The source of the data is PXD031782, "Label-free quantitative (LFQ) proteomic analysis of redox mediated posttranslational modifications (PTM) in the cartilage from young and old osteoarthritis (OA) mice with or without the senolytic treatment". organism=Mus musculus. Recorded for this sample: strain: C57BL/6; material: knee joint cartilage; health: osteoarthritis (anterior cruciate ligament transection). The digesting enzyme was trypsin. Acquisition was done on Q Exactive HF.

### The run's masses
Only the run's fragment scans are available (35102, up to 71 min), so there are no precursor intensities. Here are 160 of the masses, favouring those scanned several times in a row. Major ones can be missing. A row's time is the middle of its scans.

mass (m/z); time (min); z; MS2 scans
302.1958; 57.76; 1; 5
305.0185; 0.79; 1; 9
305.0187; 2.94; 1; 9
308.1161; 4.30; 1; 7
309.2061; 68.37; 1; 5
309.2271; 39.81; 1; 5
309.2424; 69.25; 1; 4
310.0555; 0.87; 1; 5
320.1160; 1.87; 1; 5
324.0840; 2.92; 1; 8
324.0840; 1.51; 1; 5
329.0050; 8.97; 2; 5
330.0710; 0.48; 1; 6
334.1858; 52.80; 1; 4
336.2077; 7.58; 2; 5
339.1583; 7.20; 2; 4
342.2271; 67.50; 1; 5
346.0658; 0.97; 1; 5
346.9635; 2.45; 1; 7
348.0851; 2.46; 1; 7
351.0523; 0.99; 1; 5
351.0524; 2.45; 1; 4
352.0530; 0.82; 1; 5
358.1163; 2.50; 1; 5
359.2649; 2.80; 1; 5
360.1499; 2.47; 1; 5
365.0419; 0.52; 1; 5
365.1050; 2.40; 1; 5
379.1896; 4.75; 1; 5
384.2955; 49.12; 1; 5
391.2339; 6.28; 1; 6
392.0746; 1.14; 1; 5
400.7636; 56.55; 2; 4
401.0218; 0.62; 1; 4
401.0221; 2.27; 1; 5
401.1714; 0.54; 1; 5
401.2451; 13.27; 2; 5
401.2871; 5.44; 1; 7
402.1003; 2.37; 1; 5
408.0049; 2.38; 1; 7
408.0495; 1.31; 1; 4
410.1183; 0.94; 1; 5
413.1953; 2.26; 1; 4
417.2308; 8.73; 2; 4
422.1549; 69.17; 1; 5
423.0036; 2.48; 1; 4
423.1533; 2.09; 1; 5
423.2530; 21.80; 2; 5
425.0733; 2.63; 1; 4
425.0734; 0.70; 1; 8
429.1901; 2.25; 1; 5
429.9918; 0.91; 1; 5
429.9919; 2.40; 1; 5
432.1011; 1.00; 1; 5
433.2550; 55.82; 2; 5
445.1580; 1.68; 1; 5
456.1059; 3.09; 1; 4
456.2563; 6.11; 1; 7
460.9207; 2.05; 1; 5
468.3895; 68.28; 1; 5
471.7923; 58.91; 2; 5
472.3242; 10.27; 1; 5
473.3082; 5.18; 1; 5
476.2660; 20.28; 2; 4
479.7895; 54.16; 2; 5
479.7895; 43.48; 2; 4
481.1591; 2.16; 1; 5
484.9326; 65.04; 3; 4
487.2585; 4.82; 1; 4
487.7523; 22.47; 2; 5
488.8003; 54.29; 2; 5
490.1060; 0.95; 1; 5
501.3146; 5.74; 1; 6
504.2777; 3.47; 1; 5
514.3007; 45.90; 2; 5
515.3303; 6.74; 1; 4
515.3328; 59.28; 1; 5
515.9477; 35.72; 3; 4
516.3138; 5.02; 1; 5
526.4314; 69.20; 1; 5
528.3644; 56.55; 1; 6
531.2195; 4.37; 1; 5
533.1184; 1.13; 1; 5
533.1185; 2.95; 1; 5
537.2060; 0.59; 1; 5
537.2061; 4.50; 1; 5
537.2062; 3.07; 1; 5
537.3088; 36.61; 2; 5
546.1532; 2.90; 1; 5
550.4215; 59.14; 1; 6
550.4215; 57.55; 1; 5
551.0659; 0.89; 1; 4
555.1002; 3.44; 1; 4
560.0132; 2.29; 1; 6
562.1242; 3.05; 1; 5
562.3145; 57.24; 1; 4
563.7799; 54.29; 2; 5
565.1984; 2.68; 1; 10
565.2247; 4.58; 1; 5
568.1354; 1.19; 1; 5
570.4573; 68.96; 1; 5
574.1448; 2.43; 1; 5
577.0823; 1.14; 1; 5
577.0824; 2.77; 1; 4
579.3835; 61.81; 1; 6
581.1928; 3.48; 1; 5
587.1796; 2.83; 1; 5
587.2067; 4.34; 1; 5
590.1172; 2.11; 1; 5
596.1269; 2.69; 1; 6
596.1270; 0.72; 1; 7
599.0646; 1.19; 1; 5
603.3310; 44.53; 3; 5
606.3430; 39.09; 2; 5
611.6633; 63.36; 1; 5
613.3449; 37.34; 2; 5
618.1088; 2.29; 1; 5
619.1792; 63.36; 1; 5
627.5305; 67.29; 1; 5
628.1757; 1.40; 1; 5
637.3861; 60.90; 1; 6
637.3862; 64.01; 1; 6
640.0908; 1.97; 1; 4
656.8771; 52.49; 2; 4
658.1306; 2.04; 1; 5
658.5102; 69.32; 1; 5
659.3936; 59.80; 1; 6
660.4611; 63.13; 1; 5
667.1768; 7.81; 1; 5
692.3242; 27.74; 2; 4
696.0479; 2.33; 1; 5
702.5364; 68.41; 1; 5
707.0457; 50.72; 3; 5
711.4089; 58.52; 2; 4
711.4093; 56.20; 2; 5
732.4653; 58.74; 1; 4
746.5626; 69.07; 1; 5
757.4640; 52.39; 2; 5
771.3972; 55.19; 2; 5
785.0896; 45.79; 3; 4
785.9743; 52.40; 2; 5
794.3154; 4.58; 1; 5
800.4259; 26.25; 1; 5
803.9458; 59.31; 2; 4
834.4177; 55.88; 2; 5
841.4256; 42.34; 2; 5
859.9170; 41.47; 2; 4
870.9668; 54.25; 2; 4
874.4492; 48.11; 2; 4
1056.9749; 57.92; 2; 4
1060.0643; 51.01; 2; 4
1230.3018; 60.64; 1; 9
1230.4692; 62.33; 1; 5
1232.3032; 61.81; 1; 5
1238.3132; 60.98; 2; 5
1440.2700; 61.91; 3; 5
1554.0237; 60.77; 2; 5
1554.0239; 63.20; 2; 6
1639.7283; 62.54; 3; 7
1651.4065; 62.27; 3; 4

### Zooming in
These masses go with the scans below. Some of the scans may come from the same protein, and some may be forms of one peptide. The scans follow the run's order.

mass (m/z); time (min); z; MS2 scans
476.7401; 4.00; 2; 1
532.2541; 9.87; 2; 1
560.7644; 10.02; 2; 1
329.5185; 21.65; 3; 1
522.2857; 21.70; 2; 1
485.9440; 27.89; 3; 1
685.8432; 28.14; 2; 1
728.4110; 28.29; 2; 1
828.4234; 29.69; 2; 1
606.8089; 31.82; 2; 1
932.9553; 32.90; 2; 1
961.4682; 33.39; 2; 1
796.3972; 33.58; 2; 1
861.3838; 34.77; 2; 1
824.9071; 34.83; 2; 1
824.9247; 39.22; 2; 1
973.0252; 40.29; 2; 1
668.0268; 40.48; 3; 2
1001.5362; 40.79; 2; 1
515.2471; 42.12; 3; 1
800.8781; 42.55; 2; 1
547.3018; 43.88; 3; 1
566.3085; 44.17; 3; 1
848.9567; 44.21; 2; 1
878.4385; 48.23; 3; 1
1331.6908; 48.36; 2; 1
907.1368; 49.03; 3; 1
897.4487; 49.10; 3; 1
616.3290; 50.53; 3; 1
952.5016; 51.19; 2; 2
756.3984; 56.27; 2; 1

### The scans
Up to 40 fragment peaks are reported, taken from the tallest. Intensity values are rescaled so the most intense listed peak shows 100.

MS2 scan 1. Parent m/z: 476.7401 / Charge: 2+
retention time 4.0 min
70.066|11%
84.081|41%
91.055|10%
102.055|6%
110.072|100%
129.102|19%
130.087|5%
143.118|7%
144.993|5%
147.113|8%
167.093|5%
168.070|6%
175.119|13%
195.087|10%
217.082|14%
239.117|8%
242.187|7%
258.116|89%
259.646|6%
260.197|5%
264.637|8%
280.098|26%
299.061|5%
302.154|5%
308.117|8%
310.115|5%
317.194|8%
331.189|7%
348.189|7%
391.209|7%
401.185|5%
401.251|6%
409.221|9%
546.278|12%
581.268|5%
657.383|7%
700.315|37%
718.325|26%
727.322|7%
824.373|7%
Assigned peaks: y1 +K = 147.113; y4 +GGS = 348.189; y7 +TYD = 727.322; y8 +P = 824.373; y1-H2O = 129.102; y1-NH3 = 130.087; imm P = 70.066; imm K-NH3 = 84.081
Call: KPTYDGGSK
Posterior probability: 90%
From: Titin (Ttn, A2ASS6)

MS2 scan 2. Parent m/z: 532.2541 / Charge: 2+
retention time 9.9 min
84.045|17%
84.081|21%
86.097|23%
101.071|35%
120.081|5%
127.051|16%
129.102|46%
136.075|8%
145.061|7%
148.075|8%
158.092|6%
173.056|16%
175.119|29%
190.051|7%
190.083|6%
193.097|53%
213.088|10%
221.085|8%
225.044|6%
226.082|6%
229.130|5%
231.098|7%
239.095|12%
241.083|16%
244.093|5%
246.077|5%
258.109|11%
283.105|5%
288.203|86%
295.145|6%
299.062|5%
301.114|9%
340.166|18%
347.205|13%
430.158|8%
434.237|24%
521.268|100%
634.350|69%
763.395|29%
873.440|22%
Assigned peaks: y1 +R = 175.119; y3 +TA = 347.205; y4 +S = 434.237; y5 +S = 521.268; y6 +L = 634.350; y7 +E = 763.395; b2 +GD = 173.056; b3 +Q = 301.114; b4 +E = 430.158; y1-NH3 = 158.092; y2-NH3 = 229.130; y8-H2O = 873.440; b3-H2O = 283.105; a2 = 145.061; internal DQ = 244.093; internal QE = 258.109; imm E-H2O = 84.045; imm L/I = 86.097; imm Q = 101.071
Call: GDQELSSTAR
Posterior probability: 99%
From: Titin (Ttn, A2ASS6)

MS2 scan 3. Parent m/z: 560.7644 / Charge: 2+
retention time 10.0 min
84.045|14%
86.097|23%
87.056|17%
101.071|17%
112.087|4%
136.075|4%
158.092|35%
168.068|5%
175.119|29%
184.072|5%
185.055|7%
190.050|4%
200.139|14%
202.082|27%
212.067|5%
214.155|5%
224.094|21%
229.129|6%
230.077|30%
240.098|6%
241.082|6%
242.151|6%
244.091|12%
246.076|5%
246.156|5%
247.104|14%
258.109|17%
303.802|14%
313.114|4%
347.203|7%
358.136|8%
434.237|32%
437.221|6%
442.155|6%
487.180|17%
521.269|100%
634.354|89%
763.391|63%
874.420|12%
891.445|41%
Compared with scan 2, the neutral mass is about 57.02 Da heavier. Shared peaks include that scan's y1, y3, y4, y5, y6 and y7. Shifted by that mass: scan 2's b2 to 230.077, b3 to 358.136, b4 to 487.180.
Assigned peaks: y1 +R = 175.119; y2 +A = 246.156; y3 +T = 347.203; y4 +S = 434.237; y5 +S = 521.269; y6 +L = 634.354; y7 +E = 763.391; y8 +Q = 891.445; b2 +(cam)-GD = 230.077; b3 +Q = 358.136; b4 +E = 487.180; y1-NH3 = 158.092; y2-NH3 = 229.129; y8-NH3 = 874.420; y8-H2O^2 = 437.221; b2-H2O = 212.067; a1 = 87.056; a2 = 202.082; internal QE-H2O = 240.098; internal DQ = 244.091; internal QE = 258.109; imm E-H2O = 84.045; imm L/I = 86.097; imm Q = 101.071; imm R-NH3 = 112.087
Call: (cam)-GDQELSSTAR
Posterior probability: 70%
From: Titin (Ttn, A2ASS6), if the peptide is right

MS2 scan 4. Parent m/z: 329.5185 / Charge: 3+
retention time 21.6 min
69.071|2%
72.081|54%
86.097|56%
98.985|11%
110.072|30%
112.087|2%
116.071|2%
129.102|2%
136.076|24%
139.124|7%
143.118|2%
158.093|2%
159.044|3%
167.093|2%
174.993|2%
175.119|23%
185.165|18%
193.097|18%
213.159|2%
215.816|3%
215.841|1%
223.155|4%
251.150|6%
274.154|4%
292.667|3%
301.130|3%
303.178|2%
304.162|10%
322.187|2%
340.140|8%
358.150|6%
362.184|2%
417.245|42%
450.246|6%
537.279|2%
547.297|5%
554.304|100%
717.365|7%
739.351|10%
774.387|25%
Assigned peaks: y1 +R = 175.119; y2 +E = 304.162; y3 +L = 417.245; y4 +H = 554.304; y5 +Y = 717.365; y6 +G = 774.387; b2 +VI = 213.159; y1-NH3 = 158.093; y4-NH3 = 537.279; a2 = 185.165; internal HL-CO = 223.155; internal HL = 251.150; internal YH = 301.130; internal GYH = 358.150; imm V = 72.081; imm L/I = 86.097; imm H = 110.072; imm R-NH3 = 112.087; imm Y = 136.076
Call: VIGYHLER
Posterior probability: 99%
From: Titin (Ttn, A2ASS6)

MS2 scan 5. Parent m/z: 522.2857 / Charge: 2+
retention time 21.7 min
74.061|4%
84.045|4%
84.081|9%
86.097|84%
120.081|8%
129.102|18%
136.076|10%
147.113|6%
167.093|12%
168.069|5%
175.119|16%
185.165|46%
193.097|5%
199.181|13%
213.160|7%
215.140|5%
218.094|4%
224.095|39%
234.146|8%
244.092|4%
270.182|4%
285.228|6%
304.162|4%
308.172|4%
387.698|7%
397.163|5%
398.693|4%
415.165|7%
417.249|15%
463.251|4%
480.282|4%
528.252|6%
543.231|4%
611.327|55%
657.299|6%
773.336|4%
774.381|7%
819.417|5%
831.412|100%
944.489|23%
Compared with scan 4, the neutral mass is about 57.02 Da heavier. Recurring here: scan 4's b2, y1, y2 and y3. Shifted by that mass: that scan's y4 to 611.327, y6 to 831.412.
Assigned peaks: y1 +R = 175.119; y2 +E = 304.162; y3 +L = 417.249; y4 +H(cam) = 611.327; y5^2 +Y = 387.698; y6 +G = 831.412; y7 +I = 944.489; b2 +VI = 213.160; b3 +G = 270.182; a2 = 185.165; internal H(cam)L = 308.172; imm E-H2O = 84.045; imm L/I = 86.097; imm Y = 136.076
Call: VIGYH(cam)LER
Posterior probability: 90%
From: Titin (Ttn, A2ASS6)

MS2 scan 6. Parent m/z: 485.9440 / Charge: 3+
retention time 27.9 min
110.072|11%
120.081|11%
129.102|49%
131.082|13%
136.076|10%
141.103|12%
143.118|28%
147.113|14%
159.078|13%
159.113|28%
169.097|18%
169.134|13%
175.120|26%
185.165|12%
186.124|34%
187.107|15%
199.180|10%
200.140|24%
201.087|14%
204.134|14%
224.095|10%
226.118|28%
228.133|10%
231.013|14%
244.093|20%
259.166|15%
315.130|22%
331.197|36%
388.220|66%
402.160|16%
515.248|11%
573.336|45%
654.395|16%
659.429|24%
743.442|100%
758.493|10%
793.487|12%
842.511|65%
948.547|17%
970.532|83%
Assigned peaks: y1 +K = 147.113; y3 +PS = 331.197; y5 +GK(cam) = 573.336; y7 +GI = 743.442; y8 +V = 842.511; b2 +VS = 187.107; y1-H2O = 129.102; b2-H2O = 169.097; a2 = 159.113; internal GIG = 228.133; internal AEN = 315.130; internal SAEN = 402.160
Call: VSAENIVGIGK(cam)PSK
Posterior probability: 35%
From: Titin (Ttn, A2ASS6), if the peptide is right

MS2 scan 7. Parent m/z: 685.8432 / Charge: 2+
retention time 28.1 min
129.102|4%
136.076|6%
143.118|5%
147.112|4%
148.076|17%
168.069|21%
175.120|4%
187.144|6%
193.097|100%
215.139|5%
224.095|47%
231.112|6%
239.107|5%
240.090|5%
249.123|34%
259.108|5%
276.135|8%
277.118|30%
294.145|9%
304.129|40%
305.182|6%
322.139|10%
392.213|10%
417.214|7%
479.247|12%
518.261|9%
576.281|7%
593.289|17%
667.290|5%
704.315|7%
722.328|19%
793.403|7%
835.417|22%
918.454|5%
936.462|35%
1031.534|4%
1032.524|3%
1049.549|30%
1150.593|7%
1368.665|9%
Assigned peaks: y1 +K = 147.112; y3 +GT = 305.182; y4 +S = 392.213; y5 +S = 479.247; y6 +N = 593.289; y7 +E = 722.328; y8 +L = 835.417; y9 +T = 936.462; y10 +L = 1049.549; y11 +T = 1150.593; b2 +(cam)-YT = 322.139; y1-H2O = 129.102; y7-H2O = 704.315; y9-H2O = 918.454; y10-H2O = 1031.534; y10-NH3 = 1032.524; b2-H2O = 304.129; b3-H2O = 417.214; b4-H2O = 518.261; a1 = 193.097; a2 = 294.145; internal TL-CO = 187.144; internal TL = 215.139; imm Y = 136.076
Call: (cam)-YTLTLENSSGTK
Posterior probability: 85%
From: Titin (Ttn, A2ASS6)

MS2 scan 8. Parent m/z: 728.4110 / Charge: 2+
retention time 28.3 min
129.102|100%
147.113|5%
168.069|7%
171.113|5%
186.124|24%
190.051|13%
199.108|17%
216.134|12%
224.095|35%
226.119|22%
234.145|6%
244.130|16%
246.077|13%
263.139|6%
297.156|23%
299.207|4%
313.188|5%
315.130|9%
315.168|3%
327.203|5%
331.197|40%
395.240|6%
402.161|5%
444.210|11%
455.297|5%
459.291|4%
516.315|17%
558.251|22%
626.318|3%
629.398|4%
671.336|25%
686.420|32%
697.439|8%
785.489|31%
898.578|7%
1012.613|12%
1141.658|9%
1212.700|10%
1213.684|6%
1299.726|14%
Assigned peaks: y1 +K = 147.113; y2 +S = 234.145; y3 +P = 331.197; y4 +K = 459.291; y5 +G = 516.315; y6 +I = 629.398; y7 +G = 686.420; y8 +V = 785.489; y9 +I = 898.578; y10 +N = 1012.613; y11 +E = 1141.658; y12 +A = 1212.700; y13 +S = 1299.726; b2 +(cam)-VS = 244.130; b3 +A = 315.168; b4 +E = 444.210; b5 +N = 558.251; b6 +I = 671.336; y3-H2O = 313.188; b2-H2O = 226.119; b3-H2O = 297.156; a1 = 129.102; a2 = 216.134; internal GI = 171.113; internal GK = 186.124; internal IGK = 299.207; internal AEN = 315.130; internal NIV = 327.203; internal SAEN = 402.161
Call: (cam)-VSAENIVGIGKPSK
Posterior probability: 90%
From: Titin (Ttn, A2ASS6)

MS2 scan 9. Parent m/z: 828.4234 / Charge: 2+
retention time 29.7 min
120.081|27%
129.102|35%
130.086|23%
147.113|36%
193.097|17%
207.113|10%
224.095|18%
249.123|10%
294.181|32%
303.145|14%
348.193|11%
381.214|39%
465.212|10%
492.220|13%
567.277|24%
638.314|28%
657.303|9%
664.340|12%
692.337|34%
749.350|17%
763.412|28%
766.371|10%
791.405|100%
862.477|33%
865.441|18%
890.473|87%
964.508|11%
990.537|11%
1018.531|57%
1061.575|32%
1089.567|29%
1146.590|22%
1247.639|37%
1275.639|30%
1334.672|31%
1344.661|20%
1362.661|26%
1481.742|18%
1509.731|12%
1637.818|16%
Assigned peaks: y1 +K = 147.113; y2 +F = 294.181; y3 +S = 381.214; y5 +GE = 567.277; y6 +A = 638.314; y7 +Q = 766.371; y8 +V = 865.441; y9 +V = 964.508; b3 +(cam)-YRD = 492.220; b5 +TV = 692.337; b6 +V = 791.405; b7 +V = 890.473; b8 +Q = 1018.531; b9 +A = 1089.567; b10 +G = 1146.590; b11 +E = 1275.639; b12 +S = 1362.661; b13 +F = 1509.731; y1-H2O = 129.102; y1-NH3 = 130.086; y7-NH3 = 749.350; b12-H2O = 1344.661; a1 = 193.097; a5 = 664.340; a6 = 763.412; a7 = 862.477; a8 = 990.537; a9 = 1061.575; a11 = 1247.639; a12 = 1334.672; a13 = 1481.742; imm F = 120.081
Call: (cam)-YRDTVVVQAGESFK
Posterior probability: 50%
Other contenders: YRD(cam)TVVVQAGESFK, probability 20%
These differ only in where the modification sits.
From: Titin (Ttn, A2ASS6), if the peptide is right

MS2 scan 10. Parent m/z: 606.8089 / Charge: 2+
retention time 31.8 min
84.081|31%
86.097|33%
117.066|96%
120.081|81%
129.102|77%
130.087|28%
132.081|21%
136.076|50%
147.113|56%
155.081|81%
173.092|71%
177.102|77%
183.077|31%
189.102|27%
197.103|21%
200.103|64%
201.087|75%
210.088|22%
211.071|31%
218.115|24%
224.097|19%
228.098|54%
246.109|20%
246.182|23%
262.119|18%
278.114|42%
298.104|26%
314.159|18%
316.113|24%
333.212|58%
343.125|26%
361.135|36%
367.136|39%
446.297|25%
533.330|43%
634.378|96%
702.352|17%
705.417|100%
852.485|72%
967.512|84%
Assigned peaks: y1 +K = 147.113; y2 +V = 246.182; y3 +S = 333.212; y4 +L = 446.297; y5 +S = 533.330; y6 +T = 634.378; y7 +A = 705.417; y8 +F = 852.485; y9 +D = 967.512; b2 +(cam)-ST = 246.109; b3 +D = 361.135; y1-H2O = 129.102; y1-NH3 = 130.087; b2-H2O = 228.098; b3-H2O = 343.125; a1 = 117.066; a2 = 218.115; internal AT-H2O = 155.081; internal AT = 173.092; imm K-NH3 = 84.081; imm L/I = 86.097; imm F = 120.081
Call: (cam)-STDFATSLSVK
Posterior probability: 75%
From: Titin (Ttn, A2ASS6), if the peptide is right

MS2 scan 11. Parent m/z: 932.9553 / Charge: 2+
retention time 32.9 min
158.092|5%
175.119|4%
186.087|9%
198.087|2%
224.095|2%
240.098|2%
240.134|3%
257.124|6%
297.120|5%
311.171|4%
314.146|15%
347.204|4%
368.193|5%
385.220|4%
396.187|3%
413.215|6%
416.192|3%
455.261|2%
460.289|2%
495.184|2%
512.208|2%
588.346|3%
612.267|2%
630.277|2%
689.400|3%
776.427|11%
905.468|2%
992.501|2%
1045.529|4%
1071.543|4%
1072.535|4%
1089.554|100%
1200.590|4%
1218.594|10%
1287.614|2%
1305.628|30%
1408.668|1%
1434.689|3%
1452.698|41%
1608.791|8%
Assigned peaks: y1 +R = 175.119; y3 +TA = 347.204; y4 +I = 460.289; y6 +GA = 588.346; y7 +T = 689.400; y8 +S = 776.427; y9 +E = 905.468; y10 +S = 992.501; y11 +P = 1089.554; y12 +E = 1218.594; y13 +S = 1305.628; y14 +F = 1452.698; y16 +GV = 1608.791; b2 +NA = 186.087; b3 +A = 257.124; b4 +G = 314.146; b5 +V = 413.215; y11-H2O = 1071.543; y11-NH3 = 1072.535; y12-H2O = 1200.590; y13-H2O = 1287.614; y14-H2O = 1434.689; b3-NH3 = 240.098; b4-NH3 = 297.120; b5-NH3 = 396.187; a2 = 158.092; a5 = 385.220
Call: NAAGVFSEPSESTGAITAR
Posterior probability: 99%
From: Titin (Ttn, A2ASS6)

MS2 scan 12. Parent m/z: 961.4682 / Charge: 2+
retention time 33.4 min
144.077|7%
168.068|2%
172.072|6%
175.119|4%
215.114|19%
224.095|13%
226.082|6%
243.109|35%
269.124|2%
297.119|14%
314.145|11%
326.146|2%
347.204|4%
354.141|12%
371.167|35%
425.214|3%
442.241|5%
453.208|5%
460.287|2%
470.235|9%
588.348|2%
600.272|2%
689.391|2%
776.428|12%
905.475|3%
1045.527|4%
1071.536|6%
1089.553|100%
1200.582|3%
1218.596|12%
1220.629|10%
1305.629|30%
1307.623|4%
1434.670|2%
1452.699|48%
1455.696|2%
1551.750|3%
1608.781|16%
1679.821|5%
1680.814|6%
Compared with scan 11, the neutral mass is about 57.03 Da heavier. Shared peaks include scan 11's y7, y8, y9, y11, y12, y13, y14 and y16. Moved by the same mass: that scan's b2 to 243.109, b3 to 314.145, b4 to 371.167, b5 to 470.235.
Assigned peaks: y1 +R = 175.119; y3 +TA = 347.204; y4 +I = 460.287; y6 +GA = 588.348; y7 +T = 689.391; y8 +S = 776.428; y9 +E = 905.475; y11 +PS = 1089.553; y12 +E = 1218.596; y13 +S = 1305.629; y14 +F = 1452.699; y16 +GV = 1608.781; y17 +A = 1679.821; b1 +(cam)-N = 172.072; b2 +A = 243.109; b3 +A = 314.145; b4 +G = 371.167; b5 +V = 470.235; y11-H2O = 1071.536; y12-H2O = 1200.582; b2-NH3 = 226.082; b3-NH3 = 297.119; b4-NH3 = 354.141; b5-NH3 = 453.208; b6-NH3 = 600.272; a1 = 144.077; a2 = 215.114; a5 = 442.241; y17 isotope = 1680.814
Call: (cam)-NAAGVFSEPSESTGAITAR
Posterior probability: 60%
From: Titin (Ttn, A2ASS6), if the peptide is right

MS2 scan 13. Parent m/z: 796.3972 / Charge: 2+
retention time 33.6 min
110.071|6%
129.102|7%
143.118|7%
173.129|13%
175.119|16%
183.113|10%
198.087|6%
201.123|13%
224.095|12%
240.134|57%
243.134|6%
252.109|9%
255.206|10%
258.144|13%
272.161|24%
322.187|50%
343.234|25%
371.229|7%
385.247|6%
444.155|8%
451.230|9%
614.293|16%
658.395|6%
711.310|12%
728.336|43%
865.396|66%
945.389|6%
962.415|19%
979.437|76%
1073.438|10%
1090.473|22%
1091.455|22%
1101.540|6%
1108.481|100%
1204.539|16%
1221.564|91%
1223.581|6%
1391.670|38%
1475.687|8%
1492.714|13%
Assigned peaks: y1 +R = 175.119; y2 +F = 322.187; y3 +E = 451.230; y4 +Y = 614.293; y5 +N = 728.336; y6 +H = 865.396; y7 +N = 979.437; y8 +E = 1108.481; y9 +L = 1221.564; y11 +GL = 1391.670; y12 +T = 1492.714; b2 +VT = 201.123; b3 +G = 258.144; b4 +L = 371.229; y5-NH3 = 711.310; y7-NH3 = 962.415; y8-H2O = 1090.473; y8-NH3 = 1091.455; y9-NH3 = 1204.539; y12-NH3 = 1475.687; b2-H2O = 183.113; b3-H2O = 240.134; a2 = 173.129; a4 = 343.234; internal LE = 243.134; internal NH = 252.109; internal TGL = 272.161; internal TGLL = 385.247; imm H = 110.071
Call: VTGLLENHNYEFR
Posterior probability: 99%
From: Titin (Ttn, A2ASS6)

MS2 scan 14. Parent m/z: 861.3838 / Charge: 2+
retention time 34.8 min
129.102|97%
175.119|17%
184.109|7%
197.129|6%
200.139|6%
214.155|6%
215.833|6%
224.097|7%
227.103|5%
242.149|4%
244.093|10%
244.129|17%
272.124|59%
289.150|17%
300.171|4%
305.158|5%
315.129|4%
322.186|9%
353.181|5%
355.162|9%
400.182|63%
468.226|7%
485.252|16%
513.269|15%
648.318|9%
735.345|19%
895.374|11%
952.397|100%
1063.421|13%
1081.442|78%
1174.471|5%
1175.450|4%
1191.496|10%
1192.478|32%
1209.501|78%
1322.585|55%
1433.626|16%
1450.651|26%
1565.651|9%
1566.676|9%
Assigned peaks: y1 +R = 175.119; y2 +F = 322.186; y3 +Y = 485.252; y4 +Y = 648.318; y5 +S = 735.345; y6 +C(cam) = 895.374; y7 +G = 952.397; y8 +E = 1081.442; y9 +Q = 1209.501; y10 +L = 1322.585; y11 +Q = 1450.651; b2 +(carb)-ID = 272.124; b3 +Q = 400.182; b4 +L = 513.269; y2-NH3 = 305.158; y3-NH3 = 468.226; y8-H2O = 1063.421; y9-H2O = 1191.496; y9-NH3 = 1192.478; y11-NH3 = 1433.626; a1 = 129.102; a2 = 244.129; internal QL-CO = 214.155; internal QL = 242.149; internal DQ = 244.093; internal QEG = 315.129
Call: (carb)-IDQLQEGC(cam)SYYFR
Posterior probability: 90%
From: Titin (Ttn, A2ASS6)

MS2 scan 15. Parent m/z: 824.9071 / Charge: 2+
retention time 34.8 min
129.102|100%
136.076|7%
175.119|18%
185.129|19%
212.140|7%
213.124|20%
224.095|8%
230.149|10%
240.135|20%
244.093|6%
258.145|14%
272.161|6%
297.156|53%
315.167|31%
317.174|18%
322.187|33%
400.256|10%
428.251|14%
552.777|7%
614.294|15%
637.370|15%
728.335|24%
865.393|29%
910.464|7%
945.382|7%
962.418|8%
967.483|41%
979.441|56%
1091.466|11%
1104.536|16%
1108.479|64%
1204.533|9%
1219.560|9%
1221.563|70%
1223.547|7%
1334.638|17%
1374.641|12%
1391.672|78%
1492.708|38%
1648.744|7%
Compared with scan 13, this peptide measures about 57.02 Da heavier. Shared peaks include that scan's y4, y5, y6, y7, y8, y9, y11 and y12. Moved by the same mass: scan 13's b2 to 258.145, b3 to 315.167, b4 to 428.251.
Assigned peaks: y1 +R = 175.119; y2 +F = 322.187; y4 +YE = 614.294; y5 +N = 728.335; y6 +H = 865.393; y7 +N = 979.441; y8 +E = 1108.479; y9 +L = 1221.563; y10 +L = 1334.638; y11 +G = 1391.672; y12 +T = 1492.708; b2 +(cam)-VT = 258.145; b3 +G = 315.167; b4 +L = 428.251; y7-NH3 = 962.418; y8-NH3 = 1091.466; y9-NH3 = 1204.533; y11-NH3 = 1374.641; b2-H2O = 240.135; b3-H2O = 297.156; a1 = 129.102; a2 = 230.149; a4 = 400.256; internal EN = 244.093; internal TGL = 272.161; imm Y = 136.076
Call: (cam)-VTGLLENHNYEFR
Posterior probability: 85%
From: Titin (Ttn, A2ASS6)

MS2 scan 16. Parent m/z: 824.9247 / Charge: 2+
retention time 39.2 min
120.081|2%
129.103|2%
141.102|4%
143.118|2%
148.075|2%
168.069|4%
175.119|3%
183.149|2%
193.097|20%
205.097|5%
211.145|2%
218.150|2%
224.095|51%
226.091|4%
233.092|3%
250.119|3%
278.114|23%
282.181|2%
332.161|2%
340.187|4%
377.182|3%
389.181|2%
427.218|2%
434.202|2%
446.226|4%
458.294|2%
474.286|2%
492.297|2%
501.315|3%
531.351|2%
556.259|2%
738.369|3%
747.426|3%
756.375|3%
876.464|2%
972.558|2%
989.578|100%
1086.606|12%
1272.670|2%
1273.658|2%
Assigned peaks: y2 +AK = 218.150; y5 +SLI = 531.351; y7 +SE = 747.426; y8 +E = 876.464; y10 +PL = 1086.606; y12 +GE = 1272.670; b2 +(cam)-YG = 278.114; b3 +V = 377.182; b4 +G = 434.202; y1-H2O = 129.103; a1 = 193.097; a2 = 250.119; internal EPL = 340.187; internal PLES = 427.218; internal PLESE = 556.259
Call: (cam)-YGVGEPLESESLIAK
Posterior probability: 75%
From: Titin (Ttn, A2ASS6), if the peptide is right

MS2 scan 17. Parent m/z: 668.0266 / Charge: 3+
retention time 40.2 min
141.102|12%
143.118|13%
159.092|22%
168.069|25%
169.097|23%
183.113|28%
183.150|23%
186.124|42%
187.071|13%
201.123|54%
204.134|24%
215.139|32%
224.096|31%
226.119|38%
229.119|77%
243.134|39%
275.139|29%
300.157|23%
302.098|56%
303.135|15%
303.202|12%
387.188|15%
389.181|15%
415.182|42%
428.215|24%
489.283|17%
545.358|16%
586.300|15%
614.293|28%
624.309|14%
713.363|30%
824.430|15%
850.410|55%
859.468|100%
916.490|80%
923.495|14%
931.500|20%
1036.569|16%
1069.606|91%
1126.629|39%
Assigned peaks: no assignments
Call: no reliable match

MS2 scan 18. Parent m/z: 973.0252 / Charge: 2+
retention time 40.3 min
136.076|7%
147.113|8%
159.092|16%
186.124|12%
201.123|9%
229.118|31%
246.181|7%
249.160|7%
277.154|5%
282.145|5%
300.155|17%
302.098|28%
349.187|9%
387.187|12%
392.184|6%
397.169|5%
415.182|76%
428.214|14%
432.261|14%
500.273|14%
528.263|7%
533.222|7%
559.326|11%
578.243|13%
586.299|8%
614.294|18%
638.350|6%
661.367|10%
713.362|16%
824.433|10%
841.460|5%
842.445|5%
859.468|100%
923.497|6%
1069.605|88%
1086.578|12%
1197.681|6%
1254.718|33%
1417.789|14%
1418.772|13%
Assigned peaks: y1 +K = 147.113; y2 +V = 246.181; y3 +W = 432.261; y5 +TQ = 661.367; y7 +PT = 859.468; y9 +PI = 1069.605; y11 +GK = 1254.718; y12 +Y = 1417.789; b2 +ID = 229.118; b3 +A = 300.155; b4 +D = 415.182; b5 +I = 528.263; b10 = 1086.578; y7-H2O = 841.460; y7-NH3 = 842.445; b3-H2O = 282.145; b4-H2O = 397.169; a2 = 201.123; a4 = 387.187; a5 = 500.273; internal GK = 186.124; internal IY-CO = 249.160; internal IY = 277.154; internal DAD = 302.098; internal YGK = 349.187; internal DIY = 392.184; internal PTTQ = 428.214; internal PTTQW = 614.294; internal PIPTTQ = 638.350; internal PTTQWV = 713.362; imm Y = 136.076; imm W = 159.092
Call: IDADIYGKPIPTTQWVK
Posterior probability: 99%
From: Titin (Ttn, A2ASS6)

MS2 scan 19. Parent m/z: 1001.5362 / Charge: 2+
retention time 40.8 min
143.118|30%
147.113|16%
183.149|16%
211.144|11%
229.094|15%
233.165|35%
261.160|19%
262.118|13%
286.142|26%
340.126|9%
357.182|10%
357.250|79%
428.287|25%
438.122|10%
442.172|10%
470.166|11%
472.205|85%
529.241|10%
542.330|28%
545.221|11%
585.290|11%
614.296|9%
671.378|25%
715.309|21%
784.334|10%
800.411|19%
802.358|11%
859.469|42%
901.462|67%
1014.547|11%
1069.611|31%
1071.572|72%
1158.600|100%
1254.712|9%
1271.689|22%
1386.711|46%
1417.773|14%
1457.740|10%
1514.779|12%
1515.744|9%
Against scan 18, the neutral mass is about 57.02 Da heavier. Shared peaks include that scan's y1, y7, y9, y11 and y12. Moved by the same mass: scan 18's b2 to 286.142, b3 to 357.182, b4 to 472.205, b5 to 585.290.
Assigned peaks: y1 +K = 147.113; y7 = 859.469; y9 +PI = 1069.611; y11 +GK = 1254.712; y12 +Y = 1417.773; b2 +(cam)-ID = 286.142; b3 +A = 357.182; b4 +D = 472.205; b5 +I = 585.290; a1 = 143.118; internal PTTQW = 614.296
Call: (cam)-IDADIYGKPIPTTQWVK
Posterior probability: 70%
From: Titin (Ttn, A2ASS6), if the peptide is right

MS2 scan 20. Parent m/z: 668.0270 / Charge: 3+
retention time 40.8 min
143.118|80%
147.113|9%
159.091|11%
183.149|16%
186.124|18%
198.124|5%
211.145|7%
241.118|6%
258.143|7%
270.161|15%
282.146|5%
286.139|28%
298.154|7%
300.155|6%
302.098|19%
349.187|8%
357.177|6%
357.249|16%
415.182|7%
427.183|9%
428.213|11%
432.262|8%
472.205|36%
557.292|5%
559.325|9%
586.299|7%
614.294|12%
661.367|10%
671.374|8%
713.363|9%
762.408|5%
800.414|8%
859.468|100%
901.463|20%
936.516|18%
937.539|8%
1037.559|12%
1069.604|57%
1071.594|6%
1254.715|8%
Relative to scan 18, this peptide measures about 57.02 Da heavier. The peaks in common include that scan's y1, y3, y5, y7, y9 and y11. Shifted by that mass: scan 18's b2 to 286.139, b3 to 357.177, b4 to 472.205.
Assigned peaks: y1 +K = 147.113; y3 +WV = 432.262; y5 +TQ = 661.367; y6 +T = 762.408; y7 +P = 859.468; y9 +PI = 1069.604; y11 +GK = 1254.715; b2 +(cam)-ID = 286.139; b3 +A = 357.177; b4 +D = 472.205; b13-NH3^2 = 713.363; a1 = 143.118; a2 = 258.143; internal PI-CO = 183.149; internal GK = 186.124; internal PI = 211.145; internal ADI = 300.155; internal DAD = 302.098; internal YGK = 349.187; internal DADI = 415.182; internal PTTQ = 428.213; internal PTTQW = 614.294; imm W = 159.091
Call: (cam)-IDADIYGKPIPTTQWVK
Posterior probability: 75%
From: Titin (Ttn, A2ASS6), if the peptide is right

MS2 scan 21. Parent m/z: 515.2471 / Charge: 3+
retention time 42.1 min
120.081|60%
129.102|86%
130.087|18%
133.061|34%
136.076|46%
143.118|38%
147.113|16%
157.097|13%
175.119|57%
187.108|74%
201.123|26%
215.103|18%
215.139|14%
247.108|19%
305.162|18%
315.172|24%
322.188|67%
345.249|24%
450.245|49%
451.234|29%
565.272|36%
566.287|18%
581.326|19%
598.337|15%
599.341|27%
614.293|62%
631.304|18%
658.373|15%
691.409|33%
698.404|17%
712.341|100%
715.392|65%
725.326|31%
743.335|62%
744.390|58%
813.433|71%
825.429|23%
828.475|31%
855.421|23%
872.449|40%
Assigned peaks: y1 +R = 175.119; y2 +F = 322.188; y3 +E = 451.234; y4 +Y = 614.293; y5 +E = 743.335; b6 = 631.304; y2-NH3 = 305.162; y5-H2O = 725.326; imm F = 120.081; imm Y = 136.076
Call: TTGLEEGIEYEFR
Posterior probability: 99%
From: Titin (Ttn, A2ASS6)

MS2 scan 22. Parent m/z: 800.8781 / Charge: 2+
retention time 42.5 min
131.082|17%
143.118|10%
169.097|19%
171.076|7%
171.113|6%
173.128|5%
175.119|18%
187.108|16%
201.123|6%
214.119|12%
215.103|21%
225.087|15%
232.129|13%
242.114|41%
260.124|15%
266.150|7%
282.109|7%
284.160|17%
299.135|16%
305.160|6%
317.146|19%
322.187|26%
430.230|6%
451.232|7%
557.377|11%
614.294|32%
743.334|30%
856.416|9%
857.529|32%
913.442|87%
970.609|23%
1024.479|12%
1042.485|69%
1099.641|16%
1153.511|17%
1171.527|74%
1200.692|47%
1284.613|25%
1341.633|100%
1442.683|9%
Against scan 21, the neutral mass is about 57.02 Da heavier. The peaks in common include scan 21's y1, y2, y3, y4 and y5.
Assigned peaks: y1 +R = 175.119; y2 +F = 322.187; y3 +E = 451.232; y4 +Y = 614.294; y5 +E = 743.334; y6 +I = 856.416; y7 +G = 913.442; y8 +E = 1042.485; y9 +E = 1171.527; y10 +L = 1284.613; y11 +G = 1341.633; y12 +T = 1442.683; b2 +(cam)-TT = 260.124; b3 +G = 317.146; b4 +L = 430.230; y2-NH3 = 305.160; y8-H2O = 1024.479; y9-H2O = 1153.511; b2-H2O = 242.114; b3-H2O = 299.135; a1 = 131.082; a2 = 232.129; internal GL-CO = 143.118; internal GL = 171.113
Call: (cam)-TTGLEEGIEYEFR
Posterior probability: 85%
From: Titin (Ttn, A2ASS6)

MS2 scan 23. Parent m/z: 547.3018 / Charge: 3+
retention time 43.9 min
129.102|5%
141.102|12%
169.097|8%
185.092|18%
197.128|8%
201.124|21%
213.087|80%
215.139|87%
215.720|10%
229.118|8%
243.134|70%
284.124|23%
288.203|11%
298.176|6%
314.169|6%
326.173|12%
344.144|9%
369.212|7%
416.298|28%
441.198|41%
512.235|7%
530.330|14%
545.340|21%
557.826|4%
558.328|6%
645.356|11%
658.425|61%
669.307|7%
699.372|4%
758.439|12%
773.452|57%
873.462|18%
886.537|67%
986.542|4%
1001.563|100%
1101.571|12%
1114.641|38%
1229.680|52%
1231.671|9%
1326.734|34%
Assigned peaks: y3 +LRK = 416.298; y4 +E = 545.340; y5 +L = 658.425; y6 +D = 773.452; y7 +L = 886.537; y8 +D = 1001.563; y9 +I = 1114.641; y9^2 = 557.826; y10 +D = 1229.680; y11 +P = 1326.734; b2 +LE = 243.134; b3 +A = 314.169; y1-H2O = 129.102; a2 = 215.139; internal AP-CO = 141.102; internal AP = 169.097; internal PD-CO = 185.092; internal DI-CO = 201.124; internal PD = 213.087; internal DI = 229.118; internal APD = 284.124; internal PDI = 326.173; internal DID = 344.144; internal PDID = 441.198; internal PDIDLD = 669.307
Call: LEAPDIDLDLELRK
Posterior probability: 99%
From: Titin (Ttn, A2ASS6)

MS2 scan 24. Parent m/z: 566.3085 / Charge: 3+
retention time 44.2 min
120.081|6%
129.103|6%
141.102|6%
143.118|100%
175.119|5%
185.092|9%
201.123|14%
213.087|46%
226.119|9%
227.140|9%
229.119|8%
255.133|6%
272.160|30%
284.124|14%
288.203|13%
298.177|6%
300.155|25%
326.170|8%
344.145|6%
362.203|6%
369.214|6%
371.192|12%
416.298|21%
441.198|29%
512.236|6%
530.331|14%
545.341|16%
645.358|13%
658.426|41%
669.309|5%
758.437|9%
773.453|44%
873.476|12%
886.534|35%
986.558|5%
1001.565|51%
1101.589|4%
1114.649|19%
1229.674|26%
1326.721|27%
Relative to scan 23, the neutral mass is about 57.02 Da heavier. The peaks in common include that scan's y4, y5, y6, y7, y8, y9, y10 and y11. Moved by the same mass: that scan's b2 to 300.155, b3 to 371.192.
Assigned peaks: y3 +LRK = 416.298; y4 +E = 545.341; y5 +L = 658.426; y6 +D = 773.453; y7 +L = 886.534; y8 +D = 1001.565; y9 +I = 1114.649; y10 +D = 1229.674; y11 +P = 1326.721; b2 +(cam)-LE = 300.155; b3 +A = 371.192; y1-H2O = 129.103; a1 = 143.118; a2 = 272.160; internal PD-CO = 185.092; internal DI-CO = 201.123; internal PD = 213.087; internal DI = 229.119; internal APD = 284.124; internal PDI = 326.170; internal DID = 344.145; internal PDID = 441.198; internal PDIDLD = 669.309
Call: (cam)-LEAPDIDLDLELRK
Posterior probability: 70%
From: Titin (Ttn, A2ASS6), if the peptide is right

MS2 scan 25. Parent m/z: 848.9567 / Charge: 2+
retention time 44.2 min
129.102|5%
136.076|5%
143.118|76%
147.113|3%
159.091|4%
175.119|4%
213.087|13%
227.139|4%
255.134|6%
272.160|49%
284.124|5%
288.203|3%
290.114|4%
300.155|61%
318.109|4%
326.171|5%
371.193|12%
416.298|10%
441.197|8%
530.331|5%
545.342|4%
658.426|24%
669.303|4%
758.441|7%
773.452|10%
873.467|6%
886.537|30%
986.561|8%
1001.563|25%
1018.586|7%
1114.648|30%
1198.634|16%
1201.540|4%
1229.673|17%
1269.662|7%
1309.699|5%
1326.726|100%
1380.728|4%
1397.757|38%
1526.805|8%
Against scan 23, this peptide measures about 57.02 Da heavier. Shared peaks include scan 23's y4, y5, y6, y7, y8, y9, y10 and y11. Shifted by that mass: scan 23's b2 to 300.155, b3 to 371.193.
Assigned peaks: y1 +K = 147.113; y3 +LR = 416.298; y4 +E = 545.342; y5 +L = 658.426; y6 +D = 773.452; y7 +L = 886.537; y8 +D = 1001.563; y9 +I = 1114.648; y10 +D = 1229.673; y11 +P = 1326.726; y12 +A = 1397.757; y13 +E = 1526.805; b2 +(cam)-LE = 300.155; b3 +A = 371.193; y1-H2O = 129.102; y11-NH3 = 1309.699; y12-NH3 = 1380.728; a1 = 143.118; a2 = 272.160; internal PD = 213.087; internal APD = 284.124; internal PDI = 326.171; internal PDID = 441.197
Call: (cam)-LEAPDIDLDLELRK
Posterior probability: 85%
From: Titin (Ttn, A2ASS6)

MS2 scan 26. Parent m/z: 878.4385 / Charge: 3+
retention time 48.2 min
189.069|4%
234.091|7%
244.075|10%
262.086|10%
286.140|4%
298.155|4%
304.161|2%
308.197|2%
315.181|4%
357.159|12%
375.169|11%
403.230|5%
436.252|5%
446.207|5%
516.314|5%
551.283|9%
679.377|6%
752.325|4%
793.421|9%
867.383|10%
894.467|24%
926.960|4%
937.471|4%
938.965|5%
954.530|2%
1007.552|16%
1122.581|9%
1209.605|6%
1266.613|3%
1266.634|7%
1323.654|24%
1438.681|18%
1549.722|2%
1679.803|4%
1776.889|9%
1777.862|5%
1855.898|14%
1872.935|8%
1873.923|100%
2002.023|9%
Assigned peaks: y2 +ER = 304.161; y3 +V = 403.230; y4 +I = 516.314; y5 +Y = 679.377; y6 +N = 793.421; y7 +T = 894.467; y8 +I = 1007.552; y9 +D = 1122.581; y10 +S = 1209.605; y11 +G = 1266.634; y12 +G = 1323.654; y13 +D = 1438.681; y16 +PLQ = 1776.889; y17 +P = 1873.923; y17^2 = 937.471; y18 +K = 2002.023; b2 +C(cam)T = 262.086; b3 +L = 375.169; b4 +A = 446.207; y14-NH3 = 1549.722; b2-H2O = 244.075; b3-H2O = 357.159; a2 = 234.091; internal PPL = 308.197; internal WK = 315.181; internal PPLQD = 551.283
Call: C(cam)TLAWKPPLQDGGSDITNYIVER
Posterior probability: 99%
From: Titin (Ttn, A2ASS6)

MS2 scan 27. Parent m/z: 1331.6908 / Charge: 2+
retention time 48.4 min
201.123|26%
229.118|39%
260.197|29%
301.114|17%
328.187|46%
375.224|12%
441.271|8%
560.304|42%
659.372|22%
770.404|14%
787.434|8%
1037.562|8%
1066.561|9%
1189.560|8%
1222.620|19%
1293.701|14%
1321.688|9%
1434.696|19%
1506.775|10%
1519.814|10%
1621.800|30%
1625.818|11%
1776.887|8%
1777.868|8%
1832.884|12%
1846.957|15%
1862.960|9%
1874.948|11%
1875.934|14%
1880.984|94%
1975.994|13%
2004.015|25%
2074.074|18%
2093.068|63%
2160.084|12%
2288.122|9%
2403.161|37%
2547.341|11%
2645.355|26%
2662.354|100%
Assigned peaks: y2 +LK = 260.197; y3 +D = 375.224; y5 +GQ = 560.304; y6 +V = 659.372; y7 +Q = 787.434; y15 = 1625.818; y17 +VR = 1880.984; y19 +PD = 2093.068; y23 = 2547.341; b2 +DL = 229.118; b3 +V = 328.187; b4 +I = 441.271; b9 = 1037.562; b16 = 1776.887; b17 +V = 1875.934; b18 +Q = 2004.015; b20 +VG = 2160.084; y7-NH3 = 770.404; a2 = 201.123; internal GQD = 301.114
Call: DLVIEPDVRPAFSSYSVQVGQDLK
Posterior probability: 99%
From: Titin (Ttn, A2ASS6)

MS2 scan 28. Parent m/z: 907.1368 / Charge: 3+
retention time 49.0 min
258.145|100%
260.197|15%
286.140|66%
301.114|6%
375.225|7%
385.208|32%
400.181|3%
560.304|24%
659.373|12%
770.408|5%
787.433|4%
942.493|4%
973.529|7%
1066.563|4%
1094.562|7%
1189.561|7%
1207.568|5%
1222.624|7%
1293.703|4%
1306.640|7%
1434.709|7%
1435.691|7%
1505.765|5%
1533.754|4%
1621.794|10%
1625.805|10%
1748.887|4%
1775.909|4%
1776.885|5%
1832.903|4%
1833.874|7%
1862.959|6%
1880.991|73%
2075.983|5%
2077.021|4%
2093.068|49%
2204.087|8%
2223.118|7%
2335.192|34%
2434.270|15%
Against scan 27, this peptide measures about 57.02 Da heavier. Shared peaks include scan 27's y2, y3, y5, y6, y7, y15, y17 and y19. Shifted by that mass: scan 27's b2 to 286.140, b3 to 385.208.
Assigned peaks: y2 +LK = 260.197; y3 +D = 375.225; y5 +GQ = 560.304; y6 +V = 659.373; y7 +Q = 787.433; y9 +SV = 973.529; y15 = 1625.805; y17 +VR = 1880.991; y19 +PD = 2093.068; y21 +IE = 2335.192; y22 +V = 2434.270; b2 +(cam)-DL = 286.140; b3 +V = 385.208; y7-NH3 = 770.408; y20-H2O = 2204.087; a2 = 258.145; internal GQD = 301.114; internal VGQD = 400.181
Call: (cam)-DLVIEPDVRPAFSSYSVQVGQDLK
Posterior probability: 75%
From: Titin (Ttn, A2ASS6), if the peptide is right

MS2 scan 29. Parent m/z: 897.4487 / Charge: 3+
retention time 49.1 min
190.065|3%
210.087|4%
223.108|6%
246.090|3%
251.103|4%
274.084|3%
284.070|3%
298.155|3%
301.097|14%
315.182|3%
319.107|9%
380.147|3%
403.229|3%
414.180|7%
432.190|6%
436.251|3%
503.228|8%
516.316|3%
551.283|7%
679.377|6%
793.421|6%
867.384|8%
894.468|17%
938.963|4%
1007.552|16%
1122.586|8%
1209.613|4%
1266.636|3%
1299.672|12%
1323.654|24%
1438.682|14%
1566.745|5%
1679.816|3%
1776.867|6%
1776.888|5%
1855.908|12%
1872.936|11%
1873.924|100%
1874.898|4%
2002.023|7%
Relative to scan 26, the neutral mass is about 57.03 Da heavier. Recurring here: that scan's y9, y10, y11, y12, y13, y16, y17 and y18. Moved by the same mass: scan 26's b2 to 319.107, b3 to 432.190, b4 to 503.228.
Assigned peaks: y3 +VER = 403.229; y4 +I = 516.316; y5 +Y = 679.377; y6 +N = 793.421; y7 +T = 894.468; y8 +I = 1007.552; y9 +D = 1122.586; y10 +S = 1209.613; y11 +G = 1266.636; y12 +G = 1323.654; y13 +D = 1438.682; y14 +Q = 1566.745; y15 +L = 1679.816; y16 +P = 1776.867; y17 +P = 1873.924; y18 +K = 2002.023; b2 +(cam)-C(cam)T = 319.107; b3 +L = 432.190; b4 +A = 503.228; y17-H2O = 1855.908; b2-H2O = 301.097; b3-H2O = 414.180; a1 = 190.065; internal WK = 315.182; internal PPLQD = 551.283
Call: (cam)-C(cam)TLAWKPPLQDGGSDITNYIVER
Posterior probability: 75%
From: Titin (Ttn, A2ASS6), if the peptide is right

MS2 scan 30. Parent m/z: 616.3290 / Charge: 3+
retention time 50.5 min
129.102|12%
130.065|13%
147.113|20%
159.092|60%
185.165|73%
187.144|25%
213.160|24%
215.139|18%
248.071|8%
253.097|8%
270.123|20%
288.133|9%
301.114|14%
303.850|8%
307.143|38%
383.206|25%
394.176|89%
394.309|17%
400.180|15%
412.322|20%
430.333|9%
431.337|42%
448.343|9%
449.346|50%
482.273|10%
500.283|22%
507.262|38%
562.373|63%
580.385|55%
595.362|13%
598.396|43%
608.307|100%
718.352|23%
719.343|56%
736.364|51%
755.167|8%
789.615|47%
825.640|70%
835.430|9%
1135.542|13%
Assigned peaks: y1 +K = 147.113; y2 +C(cam) = 307.143; y3 +S = 394.176; y4 +L = 507.262; y5 +T = 608.307; y6 +Q = 736.364; y7 +V = 835.430; y10 +DAN = 1135.542; b2 +LV = 213.160; b4 +WT = 500.283; y1-H2O = 129.102; y6-H2O = 718.352; y6-NH3 = 719.343; b4-H2O = 482.273; b5-H2O = 595.362; a2 = 185.165; internal TL-CO = 187.144; internal TL = 215.139; internal SC(cam) = 248.071; internal WT-H2O = 270.123; internal WT = 288.133; internal DAN = 301.114; internal VDAN = 400.180; imm W = 159.092
Call: LVWTLVDANVQTLSC(cam)K
Posterior probability: 99%
From: Titin (Ttn, A2ASS6)

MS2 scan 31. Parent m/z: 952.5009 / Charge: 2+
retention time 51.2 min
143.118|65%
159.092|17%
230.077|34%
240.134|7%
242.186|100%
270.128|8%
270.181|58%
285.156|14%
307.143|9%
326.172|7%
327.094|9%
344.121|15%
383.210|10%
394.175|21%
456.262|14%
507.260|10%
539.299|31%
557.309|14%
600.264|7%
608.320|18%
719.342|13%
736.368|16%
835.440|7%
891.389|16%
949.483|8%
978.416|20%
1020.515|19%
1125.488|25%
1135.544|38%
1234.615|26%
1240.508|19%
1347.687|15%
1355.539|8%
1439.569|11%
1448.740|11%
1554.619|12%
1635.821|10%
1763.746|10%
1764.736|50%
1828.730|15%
Against scan 30, the neutral mass is about 57.02 Da heavier. The peaks in common include scan 30's y2, y3, y4, y6, y7 and y10. Moved by the same mass: that scan's b2 to 270.181, b4 to 557.309.
Assigned peaks: y2 +C(cam)K = 307.143; y3 +S = 394.175; y4 +L = 507.260; y6 +QT = 736.368; y7 +V = 835.440; y8 +N = 949.483; y9 +A = 1020.515; y10 +D = 1135.544; y11 +V = 1234.615; y12 +L = 1347.687; y13 +T = 1448.740; b2 +(cam)-LV = 270.181; b3 +W = 456.262; b4 +T = 557.309; y6-NH3 = 719.342; b4-H2O = 539.299; a1 = 143.118; a2 = 242.186; internal ANV = 285.156; imm W = 159.092
Call: (cam)-LVWTLVDANVQTLSC(cam)K
Posterior probability: 70%
From: Titin (Ttn, A2ASS6), if the peptide is right

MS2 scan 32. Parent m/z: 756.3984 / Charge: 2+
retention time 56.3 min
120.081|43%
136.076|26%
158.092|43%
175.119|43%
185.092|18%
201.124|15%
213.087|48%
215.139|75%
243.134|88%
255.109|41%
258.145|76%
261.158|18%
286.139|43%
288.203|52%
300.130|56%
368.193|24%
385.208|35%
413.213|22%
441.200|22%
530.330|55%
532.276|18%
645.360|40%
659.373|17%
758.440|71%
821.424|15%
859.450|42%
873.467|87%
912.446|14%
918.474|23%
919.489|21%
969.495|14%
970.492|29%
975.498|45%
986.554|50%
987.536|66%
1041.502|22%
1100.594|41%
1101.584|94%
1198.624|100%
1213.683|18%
Relative to scan 23, the neutral mass is about 128.10 Da lighter. Shared peaks include that scan's b2. Moved by the same mass: scan 23's y3 to 288.203 (y2 here), y5 to 530.330 (y4 here), y6 to 645.360 (y5 here), y7 to 758.440 (y6 here), y8 to 873.467 (y7 here).
Assigned peaks: y1 +R = 175.119; y2 +L = 288.203; y4 +LE = 530.330; y5 +D = 645.360; y6 +L = 758.440; y7 +D = 873.467; y8 +I = 986.554; y9 +D = 1101.584; y10 +P = 1198.624; b2 +LE = 243.134; y1-NH3 = 158.092; a2 = 215.139; internal PD-CO = 185.092; internal PD = 213.087; internal PDID = 441.200
Call: LEAPDIDLDLELR
Posterior probability: 99%
From: Titin (Ttn, A2ASS6)

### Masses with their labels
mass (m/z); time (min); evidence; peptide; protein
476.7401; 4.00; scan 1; KPTYDGGSK; Ttn
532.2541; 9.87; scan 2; GDQELSSTAR; Ttn
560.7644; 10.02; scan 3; (cam)-GDQELSSTAR (uncertain); Ttn, if the peptide is right
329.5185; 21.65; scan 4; VIGYHLER; Ttn
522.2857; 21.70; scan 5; VIGYH(cam)LER; Ttn
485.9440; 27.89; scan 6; VSAENIVGIGK(cam)PSK (only a guess); Ttn, if the peptide is right
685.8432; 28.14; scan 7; (cam)-YTLTLENSSGTK; Ttn
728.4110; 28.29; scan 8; (cam)-VSAENIVGIGKPSK; Ttn
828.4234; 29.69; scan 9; (cam)-YRDTVVVQAGESFK (only a guess); Ttn, if the peptide is right
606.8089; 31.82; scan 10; (cam)-STDFATSLSVK (uncertain); Ttn, if the peptide is right
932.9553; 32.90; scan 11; NAAGVFSEPSESTGAITAR; Ttn
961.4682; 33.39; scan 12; (cam)-NAAGVFSEPSESTGAITAR (uncertain); Ttn, if the peptide is right
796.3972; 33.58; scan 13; VTGLLENHNYEFR; Ttn
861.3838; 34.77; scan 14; (carb)-IDQLQEGC(cam)SYYFR; Ttn
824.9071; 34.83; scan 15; (cam)-VTGLLENHNYEFR; Ttn
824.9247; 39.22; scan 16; (cam)-YGVGEPLESESLIAK (uncertain); Ttn, if the peptide is right
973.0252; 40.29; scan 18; IDADIYGKPIPTTQWVK; Ttn
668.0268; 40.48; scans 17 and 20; (cam)-IDADIYGKPIPTTQWVK (uncertain); Ttn, if the peptide is right
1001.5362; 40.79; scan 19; (cam)-IDADIYGKPIPTTQWVK (uncertain); Ttn, if the peptide is right
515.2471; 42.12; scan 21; TTGLEEGIEYEFR; Ttn
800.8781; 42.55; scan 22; (cam)-TTGLEEGIEYEFR; Ttn
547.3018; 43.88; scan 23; LEAPDIDLDLELRK; Ttn
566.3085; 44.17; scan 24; (cam)-LEAPDIDLDLELRK (uncertain); Ttn, if the peptide is right
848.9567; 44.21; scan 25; (cam)-LEAPDIDLDLELRK; Ttn
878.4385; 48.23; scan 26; C(cam)TLAWKPPLQDGGSDITNYIVER; Ttn
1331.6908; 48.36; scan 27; DLVIEPDVRPAFSSYSVQVGQDLK; Ttn
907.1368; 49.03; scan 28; (cam)-DLVIEPDVRPAFSSYSVQVGQDLK (uncertain); Ttn, if the peptide is right
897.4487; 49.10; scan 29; (cam)-C(cam)TLAWKPPLQDGGSDITNYIVER (uncertain); Ttn, if the peptide is right
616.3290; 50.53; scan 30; LVWTLVDANVQTLSC(cam)K; Ttn
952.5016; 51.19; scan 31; (cam)-LVWTLVDANVQTLSC(cam)K (uncertain); Ttn, if the peptide is right
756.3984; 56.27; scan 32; LEAPDIDLDLELR; Ttn

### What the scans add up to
- Scans 1, 2, 4, 5, 7, 8, 11, 13, 14, 15, 18, 21, 22, 23, 25, 26, 27, 30 and 32: 15 peptides of Titin (Ttn, A2ASS6). These scans cover residues 24161-24168, 24191-24217, 24250-24258, 24306-24324, 24352-24378, 24443-24465, 24471-24486, 24587-24599, 24726-24739, 24800-24811, 24883-24895 and 25014-25037 of its 35213 residues. Scans 3, 6, 9, 10, 12, 16, 19, 20, 24, 28, 29 and 31 may belong here too.